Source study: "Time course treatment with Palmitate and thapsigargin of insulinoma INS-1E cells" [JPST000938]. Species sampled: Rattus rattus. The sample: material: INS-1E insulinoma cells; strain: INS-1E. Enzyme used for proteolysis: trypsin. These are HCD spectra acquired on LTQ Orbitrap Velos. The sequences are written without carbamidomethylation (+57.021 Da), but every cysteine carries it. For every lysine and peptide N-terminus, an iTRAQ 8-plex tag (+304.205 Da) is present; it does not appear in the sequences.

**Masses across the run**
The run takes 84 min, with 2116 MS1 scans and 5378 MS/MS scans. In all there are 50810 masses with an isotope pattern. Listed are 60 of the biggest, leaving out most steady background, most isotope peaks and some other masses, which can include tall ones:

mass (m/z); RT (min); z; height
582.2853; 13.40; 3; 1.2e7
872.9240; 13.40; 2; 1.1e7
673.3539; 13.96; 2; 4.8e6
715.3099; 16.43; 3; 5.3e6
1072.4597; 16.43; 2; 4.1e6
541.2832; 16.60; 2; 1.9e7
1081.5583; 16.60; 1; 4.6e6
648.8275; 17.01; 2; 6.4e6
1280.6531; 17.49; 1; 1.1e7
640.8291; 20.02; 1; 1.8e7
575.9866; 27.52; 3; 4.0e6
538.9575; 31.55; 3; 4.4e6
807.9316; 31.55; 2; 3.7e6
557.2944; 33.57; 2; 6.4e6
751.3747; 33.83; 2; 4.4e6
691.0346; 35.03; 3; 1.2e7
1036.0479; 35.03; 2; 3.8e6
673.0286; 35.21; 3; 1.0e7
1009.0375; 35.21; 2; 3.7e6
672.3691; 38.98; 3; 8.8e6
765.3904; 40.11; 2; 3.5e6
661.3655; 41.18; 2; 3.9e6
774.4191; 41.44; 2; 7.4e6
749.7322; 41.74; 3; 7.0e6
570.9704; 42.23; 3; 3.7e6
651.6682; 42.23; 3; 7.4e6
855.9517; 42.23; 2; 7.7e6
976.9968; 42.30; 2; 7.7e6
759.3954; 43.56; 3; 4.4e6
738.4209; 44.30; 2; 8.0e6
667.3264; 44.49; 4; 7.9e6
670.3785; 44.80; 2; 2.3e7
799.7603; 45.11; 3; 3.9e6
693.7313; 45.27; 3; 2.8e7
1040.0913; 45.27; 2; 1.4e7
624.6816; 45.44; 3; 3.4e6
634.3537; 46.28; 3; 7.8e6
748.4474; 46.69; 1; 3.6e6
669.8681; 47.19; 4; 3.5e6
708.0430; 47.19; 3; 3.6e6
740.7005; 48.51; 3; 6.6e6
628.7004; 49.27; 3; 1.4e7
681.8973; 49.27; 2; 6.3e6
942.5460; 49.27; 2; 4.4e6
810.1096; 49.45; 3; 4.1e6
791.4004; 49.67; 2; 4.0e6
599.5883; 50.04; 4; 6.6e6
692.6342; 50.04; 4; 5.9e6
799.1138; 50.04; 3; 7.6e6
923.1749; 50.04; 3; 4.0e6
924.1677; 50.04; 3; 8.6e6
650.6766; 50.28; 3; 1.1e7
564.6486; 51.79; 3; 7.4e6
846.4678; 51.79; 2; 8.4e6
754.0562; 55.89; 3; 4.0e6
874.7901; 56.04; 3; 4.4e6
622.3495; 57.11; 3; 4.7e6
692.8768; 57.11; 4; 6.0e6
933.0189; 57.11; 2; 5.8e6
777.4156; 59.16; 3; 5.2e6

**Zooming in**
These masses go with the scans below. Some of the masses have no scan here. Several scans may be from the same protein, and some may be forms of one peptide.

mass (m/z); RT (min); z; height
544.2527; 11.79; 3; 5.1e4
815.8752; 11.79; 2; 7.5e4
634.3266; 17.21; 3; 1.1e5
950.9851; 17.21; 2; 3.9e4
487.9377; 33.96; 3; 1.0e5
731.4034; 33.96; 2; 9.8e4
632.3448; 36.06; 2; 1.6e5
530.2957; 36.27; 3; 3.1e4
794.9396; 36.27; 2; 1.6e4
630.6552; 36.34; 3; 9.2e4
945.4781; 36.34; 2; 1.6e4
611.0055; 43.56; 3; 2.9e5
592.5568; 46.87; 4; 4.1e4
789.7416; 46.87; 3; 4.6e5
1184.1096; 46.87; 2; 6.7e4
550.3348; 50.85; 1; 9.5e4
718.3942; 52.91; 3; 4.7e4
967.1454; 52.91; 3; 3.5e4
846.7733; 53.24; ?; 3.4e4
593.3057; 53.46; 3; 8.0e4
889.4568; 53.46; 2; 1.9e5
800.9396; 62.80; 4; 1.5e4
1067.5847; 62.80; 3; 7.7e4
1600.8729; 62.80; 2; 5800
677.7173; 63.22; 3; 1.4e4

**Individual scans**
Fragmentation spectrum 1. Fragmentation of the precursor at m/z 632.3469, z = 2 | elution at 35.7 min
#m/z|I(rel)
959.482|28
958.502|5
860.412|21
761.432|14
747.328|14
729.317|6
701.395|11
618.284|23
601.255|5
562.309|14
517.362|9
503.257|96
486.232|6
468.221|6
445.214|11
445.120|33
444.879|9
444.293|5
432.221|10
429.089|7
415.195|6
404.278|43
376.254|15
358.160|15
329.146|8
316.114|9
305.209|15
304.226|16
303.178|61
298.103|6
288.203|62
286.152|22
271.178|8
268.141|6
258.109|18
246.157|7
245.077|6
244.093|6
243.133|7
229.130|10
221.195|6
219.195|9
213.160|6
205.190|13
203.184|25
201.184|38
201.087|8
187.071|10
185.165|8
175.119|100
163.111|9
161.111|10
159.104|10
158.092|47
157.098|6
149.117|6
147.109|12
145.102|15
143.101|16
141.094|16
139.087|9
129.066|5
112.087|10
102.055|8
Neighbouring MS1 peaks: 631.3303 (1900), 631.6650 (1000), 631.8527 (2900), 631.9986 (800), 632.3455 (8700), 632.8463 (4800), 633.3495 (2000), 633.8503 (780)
Top candidate: VLEDAEQR
Match probability: 99%
Assignments:
175.119	y(1)
503.257	y(4)
303.178	y(2)
158.092	y(1)-NH3
404.278	b(1)
618.284	y(5)
286.152	y(2)-NH3
860.412	y(7)
258.109	EQ internal
358.160	LED internal
305.209	whole tag
761.432	b(4)
747.328	y(6)
112.087	R-NH3 immonium
432.221	y(3)
187.071	DA internal
316.114	EDA internal
517.362	b(2)
102.055	E immonium
329.146	AEQ internal
201.087	AE internal
243.133	LE internal
245.077	ED internal
486.232	y(4)-NH3
298.103	EDA-H2O internal
415.195	y(3)-NH3
729.317	y(6)-H2O
601.255	y(5)-NH3

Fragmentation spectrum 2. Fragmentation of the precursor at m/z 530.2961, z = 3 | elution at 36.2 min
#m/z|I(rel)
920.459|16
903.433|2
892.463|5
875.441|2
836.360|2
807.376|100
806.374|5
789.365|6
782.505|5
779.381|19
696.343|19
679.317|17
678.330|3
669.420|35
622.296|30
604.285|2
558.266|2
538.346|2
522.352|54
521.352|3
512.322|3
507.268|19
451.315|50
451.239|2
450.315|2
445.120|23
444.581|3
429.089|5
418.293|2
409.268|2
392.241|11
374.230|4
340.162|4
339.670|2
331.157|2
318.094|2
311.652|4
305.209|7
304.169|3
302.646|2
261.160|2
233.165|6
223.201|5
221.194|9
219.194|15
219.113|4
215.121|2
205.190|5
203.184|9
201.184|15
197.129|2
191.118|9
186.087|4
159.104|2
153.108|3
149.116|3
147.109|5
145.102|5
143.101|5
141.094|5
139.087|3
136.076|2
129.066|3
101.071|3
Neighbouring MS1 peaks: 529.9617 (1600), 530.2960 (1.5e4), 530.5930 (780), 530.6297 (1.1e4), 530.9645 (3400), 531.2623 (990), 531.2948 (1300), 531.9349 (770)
Top candidate: SDDGQIFAK
Match probability: 99%
Assignments:
807.376	b(5)
522.352	y(2)
451.315	y(1)
669.420	y(3)
622.296	b(3)
507.268	b(2)
779.381	a(5)
679.317	b(4)
920.459	b(6)
392.241	b(1)
191.118	FA-CO internal
305.209	whole tag
233.165	IF-CO internal
789.365	b(5)-H2O
782.505	y(4)
892.463	a(6)
186.087	GQ internal
219.113	FA internal
101.071	Q immonium
261.160	IF internal
604.285	b(3)-H2O
903.433	b(6)-NH3

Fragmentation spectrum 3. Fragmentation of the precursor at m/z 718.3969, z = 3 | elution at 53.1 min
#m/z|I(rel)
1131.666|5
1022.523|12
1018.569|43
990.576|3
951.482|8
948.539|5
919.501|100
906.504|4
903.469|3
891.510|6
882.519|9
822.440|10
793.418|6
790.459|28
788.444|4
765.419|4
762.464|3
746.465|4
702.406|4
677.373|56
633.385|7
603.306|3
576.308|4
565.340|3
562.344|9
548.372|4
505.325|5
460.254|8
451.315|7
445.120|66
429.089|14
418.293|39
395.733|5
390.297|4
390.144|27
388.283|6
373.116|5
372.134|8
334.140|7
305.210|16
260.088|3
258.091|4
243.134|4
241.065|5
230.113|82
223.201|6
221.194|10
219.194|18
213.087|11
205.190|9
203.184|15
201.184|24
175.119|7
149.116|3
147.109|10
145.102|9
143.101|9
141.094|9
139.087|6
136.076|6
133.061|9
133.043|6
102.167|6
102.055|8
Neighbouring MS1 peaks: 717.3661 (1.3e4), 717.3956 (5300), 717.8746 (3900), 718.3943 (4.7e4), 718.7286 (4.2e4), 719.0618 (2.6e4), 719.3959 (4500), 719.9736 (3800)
Top candidate: ISGDLEVLAEKCPN
Match probability: 99%
Assignments:
919.501	b(6)
230.113	y(2)
677.373	b(4)
1018.569	b(7)
418.293	b(1)
790.459	b(5)
390.144	y(3)
305.210	whole tag
1022.523	y(6)
213.087	y(2)-NH3
822.440	y(4)
562.344	b(3)
882.519	b(11)++
133.061	y(1)
102.055	E immonium
951.482	y(5)
372.134	y(3)-H2O
633.385	AEK internal
793.418	AEKC internal
133.043	C(cam) immonium
891.510	a(6)
1131.666	b(8)
505.325	b(2)
373.116	y(3)-NH3
258.091	CP internal
746.465	LAEK internal
390.297	a(1)
243.134	LE internal
990.576	a(7)
762.464	a(5)
260.088	SGD internal

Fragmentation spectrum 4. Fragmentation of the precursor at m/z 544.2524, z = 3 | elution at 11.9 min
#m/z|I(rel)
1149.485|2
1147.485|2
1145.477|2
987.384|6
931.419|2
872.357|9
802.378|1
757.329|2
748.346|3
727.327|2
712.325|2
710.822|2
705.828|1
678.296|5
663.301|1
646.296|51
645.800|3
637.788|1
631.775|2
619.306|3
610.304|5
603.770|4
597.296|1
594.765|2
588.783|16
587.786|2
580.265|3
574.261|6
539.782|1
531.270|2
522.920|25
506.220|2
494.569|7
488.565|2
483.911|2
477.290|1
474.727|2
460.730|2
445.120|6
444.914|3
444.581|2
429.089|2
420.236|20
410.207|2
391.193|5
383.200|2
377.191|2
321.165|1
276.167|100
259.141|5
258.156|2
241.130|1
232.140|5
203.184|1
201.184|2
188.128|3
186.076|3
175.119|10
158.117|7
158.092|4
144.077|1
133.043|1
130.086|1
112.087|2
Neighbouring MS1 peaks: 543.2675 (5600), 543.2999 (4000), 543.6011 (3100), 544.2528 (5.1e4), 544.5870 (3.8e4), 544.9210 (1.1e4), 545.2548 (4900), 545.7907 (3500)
Top candidate: DCM(ox)RELDDTR
Match probability: 99%
Assignments:
276.167	y(2)
522.920	precursor-CH4SO+++
420.236	b(1)
175.119	y(1)
391.193	y(3)
259.141	y(2)-NH3
678.296	b(8)++
158.092	y(1)-NH3
580.265	b(2)
619.306	y(5)
748.346	y(6)
506.220	y(4)
112.087	R-NH3 immonium
258.156	y(2)-H2O
663.301	b(3)-CH4SO
133.043	C(cam) immonium

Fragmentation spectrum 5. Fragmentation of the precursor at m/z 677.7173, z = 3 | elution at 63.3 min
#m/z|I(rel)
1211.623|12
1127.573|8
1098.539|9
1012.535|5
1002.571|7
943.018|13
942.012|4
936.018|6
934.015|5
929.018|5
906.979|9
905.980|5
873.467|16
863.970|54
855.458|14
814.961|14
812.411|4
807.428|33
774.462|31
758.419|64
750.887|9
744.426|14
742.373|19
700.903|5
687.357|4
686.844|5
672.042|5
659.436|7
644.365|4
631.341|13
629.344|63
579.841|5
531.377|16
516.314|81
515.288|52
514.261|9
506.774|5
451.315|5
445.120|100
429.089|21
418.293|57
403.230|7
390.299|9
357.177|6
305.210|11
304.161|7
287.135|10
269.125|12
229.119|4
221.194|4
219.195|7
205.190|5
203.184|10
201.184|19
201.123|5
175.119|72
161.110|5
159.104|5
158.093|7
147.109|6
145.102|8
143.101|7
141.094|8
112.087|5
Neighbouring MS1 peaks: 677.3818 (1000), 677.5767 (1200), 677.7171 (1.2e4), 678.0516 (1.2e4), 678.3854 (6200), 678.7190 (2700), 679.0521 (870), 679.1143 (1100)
Top candidate: ILQDIDRELDLVER
Match probability: 99%
Assignments:
516.314	y(4)
175.119	y(1)
758.419	b(10)++
629.344	y(10)++
418.293	b(1)
515.288	y(8)++
807.428	y(13)++
774.462	b(4)
742.373	y(12)-NH3++
873.467	y(7)
531.377	b(2)
744.426	y(6)
814.961	b(11)++
855.458	y(7)-H2O
631.341	y(5)
305.210	whole tag
287.135	y(2)-NH3
750.887	y(12)++
514.261	IDRE internal
390.299	a(1)
1127.573	y(9)-NH3
158.093	y(1)-NH3
659.436	b(3)
1002.571	b(6)
304.161	y(2)
403.230	y(3)
357.177	LQD internal
929.018	b(13)++
506.774	y(8)-NH3++
112.087	R-NH3 immonium
1012.535	y(8)-NH3
201.123	DI-CO internal
700.903	b(9)++
579.841	b(7)++
672.042	precursor-NH3+++
644.365	b(8)++
229.119	DI internal

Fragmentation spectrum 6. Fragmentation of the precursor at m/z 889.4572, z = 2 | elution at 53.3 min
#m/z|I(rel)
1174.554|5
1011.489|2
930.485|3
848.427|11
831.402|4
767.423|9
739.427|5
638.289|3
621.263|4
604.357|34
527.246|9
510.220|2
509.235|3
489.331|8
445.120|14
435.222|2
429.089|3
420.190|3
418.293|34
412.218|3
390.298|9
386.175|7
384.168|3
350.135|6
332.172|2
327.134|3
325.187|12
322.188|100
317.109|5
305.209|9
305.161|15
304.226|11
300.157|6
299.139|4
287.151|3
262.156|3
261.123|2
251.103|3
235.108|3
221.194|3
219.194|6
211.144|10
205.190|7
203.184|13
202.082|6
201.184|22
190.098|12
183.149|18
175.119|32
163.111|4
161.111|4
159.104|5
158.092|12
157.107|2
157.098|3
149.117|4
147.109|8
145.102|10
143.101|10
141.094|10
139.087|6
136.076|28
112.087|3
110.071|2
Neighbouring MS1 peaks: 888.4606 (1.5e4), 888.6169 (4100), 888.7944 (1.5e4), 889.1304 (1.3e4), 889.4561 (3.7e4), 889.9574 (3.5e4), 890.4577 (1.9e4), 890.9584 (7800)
Top candidate: LADYYPINSDFR
Match probability: 99%
Assignments:
322.188	y(2)
604.357	b(3)
418.293	b(1)
175.119	y(1)
136.076	Y immonium
183.149	PI-CO internal
305.161	y(2)-NH3
158.092	y(1)-NH3
325.187	PIN internal
848.427	y(7)
211.144	PI internal
390.298	a(1)
767.423	b(4)
527.246	PINSD internal
305.209	whole tag
489.331	b(2)
202.082	NS internal
350.135	ADY internal
317.109	NSD internal
739.427	a(4)
1174.554	y(9)
621.263	y(5)-NH3
299.139	YY-CO internal
831.402	y(7)-NH3
112.087	R-NH3 immonium
930.485	b(5)
638.289	y(5)
412.218	PINS internal
420.190	y(3)-NH3
327.134	YY internal
261.123	YP internal
157.107	y(1)-H2O
1011.489	y(8)

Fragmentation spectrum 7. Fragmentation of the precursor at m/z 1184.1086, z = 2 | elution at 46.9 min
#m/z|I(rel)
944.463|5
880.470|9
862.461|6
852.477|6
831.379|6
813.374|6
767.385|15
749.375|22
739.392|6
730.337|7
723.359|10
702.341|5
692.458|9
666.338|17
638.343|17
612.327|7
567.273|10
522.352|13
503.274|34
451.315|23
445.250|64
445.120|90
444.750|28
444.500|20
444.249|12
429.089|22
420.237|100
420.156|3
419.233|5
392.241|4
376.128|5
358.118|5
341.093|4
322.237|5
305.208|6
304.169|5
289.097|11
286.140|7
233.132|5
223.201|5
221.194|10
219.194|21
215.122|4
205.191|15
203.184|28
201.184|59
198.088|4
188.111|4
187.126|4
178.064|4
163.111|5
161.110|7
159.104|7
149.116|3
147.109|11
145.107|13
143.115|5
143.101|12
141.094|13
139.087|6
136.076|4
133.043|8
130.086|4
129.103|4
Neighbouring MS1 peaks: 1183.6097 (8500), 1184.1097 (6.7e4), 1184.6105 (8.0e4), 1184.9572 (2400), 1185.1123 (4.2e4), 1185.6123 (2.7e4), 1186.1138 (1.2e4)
Top candidate: DM(ox)YTICQSAGLDGLAK
Match probability: 99%
Assignments:
420.237	b(1)
503.274	b(2)-CH4SO
451.315	y(1)
666.338	b(3)-CH4SO
767.385	b(4)-CH4SO
522.352	y(2)
567.273	b(2)
880.470	b(5)-CH4SO
692.458	y(4)
133.043	C(cam) immonium
730.337	b(3)
286.140	GLD internal
813.374	b(4)-H2O
305.208	whole tag
831.379	b(4)
358.118	CQS-H2O internal
702.341	a(3)
944.463	b(5)
376.128	CQS internal
392.241	a(1)
136.076	Y immonium

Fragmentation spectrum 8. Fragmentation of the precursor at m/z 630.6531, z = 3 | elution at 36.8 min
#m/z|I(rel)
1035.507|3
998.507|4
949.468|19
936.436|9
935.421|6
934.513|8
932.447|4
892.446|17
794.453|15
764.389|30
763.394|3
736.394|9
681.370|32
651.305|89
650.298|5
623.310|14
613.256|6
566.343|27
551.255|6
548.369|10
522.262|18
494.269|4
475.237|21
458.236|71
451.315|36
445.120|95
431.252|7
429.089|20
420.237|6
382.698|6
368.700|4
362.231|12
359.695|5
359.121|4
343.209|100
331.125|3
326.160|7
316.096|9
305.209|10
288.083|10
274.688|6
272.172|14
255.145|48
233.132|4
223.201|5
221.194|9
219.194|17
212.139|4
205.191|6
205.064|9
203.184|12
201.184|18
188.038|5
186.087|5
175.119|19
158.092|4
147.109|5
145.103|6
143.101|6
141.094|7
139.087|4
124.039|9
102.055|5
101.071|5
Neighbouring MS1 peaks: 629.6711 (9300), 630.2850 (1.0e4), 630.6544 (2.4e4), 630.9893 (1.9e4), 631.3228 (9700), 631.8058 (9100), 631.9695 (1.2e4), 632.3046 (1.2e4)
Top candidate: GCEIQGM(ox)LDDK
Match probability: 99%
Assignments:
651.305	b(3)
451.315	y(1)
681.370	y(3)
764.389	b(4)
566.343	y(2)
949.468	b(6)
522.262	b(2)
892.446	b(5)
794.453	y(4)
623.310	a(3)
362.231	b(1)
305.209	whole tag
736.394	a(4)
934.513	y(6)-CH4SO
101.071	Q immonium
102.055	E immonium
494.269	a(2)
998.507	y(6)
932.447	b(6)-NH3

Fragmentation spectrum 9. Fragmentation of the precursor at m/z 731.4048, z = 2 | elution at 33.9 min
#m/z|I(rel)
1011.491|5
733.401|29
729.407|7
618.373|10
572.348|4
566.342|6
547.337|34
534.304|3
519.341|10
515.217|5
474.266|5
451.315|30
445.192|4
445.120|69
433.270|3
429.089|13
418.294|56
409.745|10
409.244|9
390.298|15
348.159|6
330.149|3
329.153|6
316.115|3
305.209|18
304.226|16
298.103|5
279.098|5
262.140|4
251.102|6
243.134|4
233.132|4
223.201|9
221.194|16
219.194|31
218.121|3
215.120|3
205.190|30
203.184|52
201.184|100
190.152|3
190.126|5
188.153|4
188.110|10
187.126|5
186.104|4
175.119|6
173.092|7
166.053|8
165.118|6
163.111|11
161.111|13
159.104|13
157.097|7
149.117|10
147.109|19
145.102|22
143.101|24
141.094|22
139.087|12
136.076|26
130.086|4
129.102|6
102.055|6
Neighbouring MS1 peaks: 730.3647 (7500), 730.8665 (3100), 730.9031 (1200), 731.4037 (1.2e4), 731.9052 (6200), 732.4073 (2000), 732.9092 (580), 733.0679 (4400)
Top candidate: LEADYDK
Match probability: 99%
Assignments:
418.294	b(1)
547.337	b(2)
451.315	y(1)
733.401	b(4)
136.076	Y immonium
305.209	whole tag
390.298	a(1)
618.373	b(3)
519.341	a(2)
729.407	y(3)
566.342	y(2)
102.055	E immonium
1011.491	b(6)
298.103	EAD-H2O internal
316.115	EAD internal

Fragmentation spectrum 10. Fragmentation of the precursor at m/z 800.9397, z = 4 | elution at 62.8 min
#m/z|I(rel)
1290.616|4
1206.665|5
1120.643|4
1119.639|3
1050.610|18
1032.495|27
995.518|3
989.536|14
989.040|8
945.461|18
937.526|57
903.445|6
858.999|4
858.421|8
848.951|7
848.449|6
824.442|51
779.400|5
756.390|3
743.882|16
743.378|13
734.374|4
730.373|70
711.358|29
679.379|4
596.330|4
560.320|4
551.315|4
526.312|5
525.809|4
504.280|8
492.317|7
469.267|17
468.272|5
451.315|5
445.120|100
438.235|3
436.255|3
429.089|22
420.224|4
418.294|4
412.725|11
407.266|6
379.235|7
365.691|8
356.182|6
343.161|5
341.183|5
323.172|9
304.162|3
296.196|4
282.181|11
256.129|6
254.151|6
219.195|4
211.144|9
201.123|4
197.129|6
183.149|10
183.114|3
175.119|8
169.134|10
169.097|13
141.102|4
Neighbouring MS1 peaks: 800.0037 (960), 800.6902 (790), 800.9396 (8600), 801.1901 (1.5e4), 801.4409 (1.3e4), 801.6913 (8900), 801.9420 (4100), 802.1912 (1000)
Top candidate: YQDLLISSPALPLPVGSLSSQPESLER
Match probability: 99%
Assignments:
730.373	y(6)
937.526	b(5)
824.442	b(4)
711.358	b(3)
1032.495	y(9)
945.461	y(8)
1050.610	b(6)
743.882	y(14)++ iso1
989.536	y(19)++ iso1
169.097	PA internal
743.378	y(14)++
282.181	PAL internal
183.149	LP-CO internal
169.134	PV-CO internal
211.144	LP internal
175.119	y(1)
858.421	y(7)
365.691	y(6)++
989.040	y(19)++
504.280	y(4)
492.317	PALPL internal
848.951	y(16)++ iso1
379.235	PALP internal
254.151	PVG internal
407.266	PLPV internal
848.449	y(16)++
256.129	SPA internal
197.129	PV internal
343.161	SSPA internal
468.272	b(1)
1206.665	b(8)-H2O
341.183	PVGS internal
141.102	PA-CO internal
1120.643	b(7)-H2O iso1
201.123	IS internal
596.330	b(2)
551.315	PLPVGS internal
734.374	y(14)-H2O++
1119.639	b(7)-H2O
183.114	IS-H2O internal
304.162	y(2)

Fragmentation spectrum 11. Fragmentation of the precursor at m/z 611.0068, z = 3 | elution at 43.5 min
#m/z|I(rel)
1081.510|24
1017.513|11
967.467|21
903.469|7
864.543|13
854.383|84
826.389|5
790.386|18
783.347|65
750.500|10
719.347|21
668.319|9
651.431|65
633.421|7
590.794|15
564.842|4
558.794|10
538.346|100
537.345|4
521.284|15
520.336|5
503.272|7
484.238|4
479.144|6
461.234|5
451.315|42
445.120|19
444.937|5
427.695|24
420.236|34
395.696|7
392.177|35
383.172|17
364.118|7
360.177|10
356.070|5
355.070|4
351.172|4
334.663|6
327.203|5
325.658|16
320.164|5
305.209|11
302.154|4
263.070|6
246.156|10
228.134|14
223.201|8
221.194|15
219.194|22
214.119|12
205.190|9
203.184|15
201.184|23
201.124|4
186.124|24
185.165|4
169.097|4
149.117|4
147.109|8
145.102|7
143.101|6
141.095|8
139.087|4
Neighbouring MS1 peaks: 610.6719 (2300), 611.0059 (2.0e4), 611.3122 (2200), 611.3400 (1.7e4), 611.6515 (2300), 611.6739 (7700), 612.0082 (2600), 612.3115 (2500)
Top candidate: DTM(ox)DAINVLSK
Match probability: 99%
Assignments:
538.346	y(2)
854.383	b(5)
783.347	b(4)
651.431	y(3)
451.315	y(1)
420.236	b(1)
1081.510	b(7)
186.124	NV-CO internal
719.347	b(4)-CH4SO
967.467	b(6)
790.386	b(5)-CH4SO
521.284	b(2)
228.134	IN internal
864.543	y(5)
214.119	NV internal
305.209	whole tag
1017.513	b(7)-CH4SO
750.500	y(4)
668.319	b(3)
364.118	TM(ox)D internal
633.421	y(3)-H2O
503.272	b(2)-H2O
903.469	b(6)-CH4SO
263.070	M(ox)D internal
826.389	a(5)
327.203	INV internal
520.336	y(2)-H2O
201.124	LS internal

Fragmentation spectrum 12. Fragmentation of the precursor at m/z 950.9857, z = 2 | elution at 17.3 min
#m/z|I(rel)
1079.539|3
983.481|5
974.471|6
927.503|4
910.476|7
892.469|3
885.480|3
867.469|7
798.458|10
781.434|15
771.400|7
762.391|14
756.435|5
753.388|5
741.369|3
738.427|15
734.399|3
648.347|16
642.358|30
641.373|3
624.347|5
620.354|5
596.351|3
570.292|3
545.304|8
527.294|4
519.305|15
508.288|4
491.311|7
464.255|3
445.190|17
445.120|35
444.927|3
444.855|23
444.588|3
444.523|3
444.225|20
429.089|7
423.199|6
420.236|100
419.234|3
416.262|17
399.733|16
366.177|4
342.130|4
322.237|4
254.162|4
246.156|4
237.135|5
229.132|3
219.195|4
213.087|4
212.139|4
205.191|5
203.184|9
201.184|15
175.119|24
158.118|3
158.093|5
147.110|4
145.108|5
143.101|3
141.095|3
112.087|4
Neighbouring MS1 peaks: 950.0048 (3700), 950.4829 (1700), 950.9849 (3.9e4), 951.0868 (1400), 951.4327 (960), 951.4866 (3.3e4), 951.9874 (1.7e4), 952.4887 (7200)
Top candidate: DVENPDEPREGIAR
Match probability: 99%
Assignments:
420.236	b(1)
175.119	y(1)
416.262	y(4)
399.733	y(7)++
648.347	b(3)
519.305	b(2)
781.434	y(7)-NH3
762.391	b(4)
798.458	y(7)
545.304	y(5)
491.311	a(2)
910.476	y(8)-NH3
974.471	b(6)
158.093	y(1)-NH3
620.354	a(3)
624.347	PREGIA internal
213.087	PD internal
342.130	PDE internal
527.294	y(5)-H2O
246.156	y(2)
254.162	PR internal
927.503	y(8)
112.087	R-NH3 immonium
464.255	y(8)++
741.369	y(13)++
570.292	y(10)++
229.132	y(2)-NH3
734.399	a(4)

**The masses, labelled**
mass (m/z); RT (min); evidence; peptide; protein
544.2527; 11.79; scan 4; DCM(ox)RELDDTR; a variant or close relative of Myh9
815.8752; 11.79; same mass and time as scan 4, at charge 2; DCM(ox)RELDDTR; a variant or close relative of Myh9
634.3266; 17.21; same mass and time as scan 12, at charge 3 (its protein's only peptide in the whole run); DVENPDEPREGIAR; Rab3gap2 (rests on one peptide)
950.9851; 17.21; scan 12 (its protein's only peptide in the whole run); DVENPDEPREGIAR; Rab3gap2 (rests on one peptide)
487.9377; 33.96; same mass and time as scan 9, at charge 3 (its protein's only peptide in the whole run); LEADYDK; Upf1 (rests on one peptide)
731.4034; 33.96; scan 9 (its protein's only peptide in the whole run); LEADYDK; Upf1 (rests on one peptide)
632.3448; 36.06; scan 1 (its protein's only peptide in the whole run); VLEDAEQR; Rbp1 (rests on one peptide)
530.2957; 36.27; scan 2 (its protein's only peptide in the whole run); SDDGQIFAK; Jrkl (rests on one peptide)
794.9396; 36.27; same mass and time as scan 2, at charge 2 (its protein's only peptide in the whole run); SDDGQIFAK; Jrkl (rests on one peptide)
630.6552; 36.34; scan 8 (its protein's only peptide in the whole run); GCEIQGM(ox)LDDK; Aqr (rests on one peptide)
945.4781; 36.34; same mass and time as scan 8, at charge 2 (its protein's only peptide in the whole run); GCEIQGM(ox)LDDK; Aqr (rests on one peptide)
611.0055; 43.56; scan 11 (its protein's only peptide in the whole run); DTM(ox)DAINVLSK; Pus7 (rests on one peptide)
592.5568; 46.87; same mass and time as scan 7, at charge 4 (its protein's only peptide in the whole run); DM(ox)YTICQSAGLDGLAK; Supt6h (rests on one peptide)
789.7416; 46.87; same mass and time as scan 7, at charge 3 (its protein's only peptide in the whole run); DM(ox)YTICQSAGLDGLAK; Supt6h (rests on one peptide)
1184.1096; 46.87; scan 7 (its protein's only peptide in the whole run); DM(ox)YTICQSAGLDGLAK; Supt6h (rests on one peptide)
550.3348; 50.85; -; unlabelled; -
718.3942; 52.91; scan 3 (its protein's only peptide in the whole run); ISGDLEVLAEKCPN; Anp32a (rests on one peptide)
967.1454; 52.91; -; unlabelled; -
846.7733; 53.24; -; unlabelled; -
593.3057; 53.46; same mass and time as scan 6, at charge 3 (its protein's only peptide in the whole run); LADYYPINSDFR; Slc4a4 (rests on one peptide)
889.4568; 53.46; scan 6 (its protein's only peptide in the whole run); LADYYPINSDFR; Slc4a4 (rests on one peptide)
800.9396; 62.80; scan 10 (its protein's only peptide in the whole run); YQDLLISSPALPLPVGSLSSQPESLER; Dph2 (rests on one peptide)
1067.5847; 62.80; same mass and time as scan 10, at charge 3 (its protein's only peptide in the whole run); YQDLLISSPALPLPVGSLSSQPESLER; Dph2 (rests on one peptide)
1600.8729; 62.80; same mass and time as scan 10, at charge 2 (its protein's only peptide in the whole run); YQDLLISSPALPLPVGSLSSQPESLER; Dph2 (rests on one peptide)
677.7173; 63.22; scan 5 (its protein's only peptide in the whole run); ILQDIDRELDLVER; Pclo (rests on one peptide)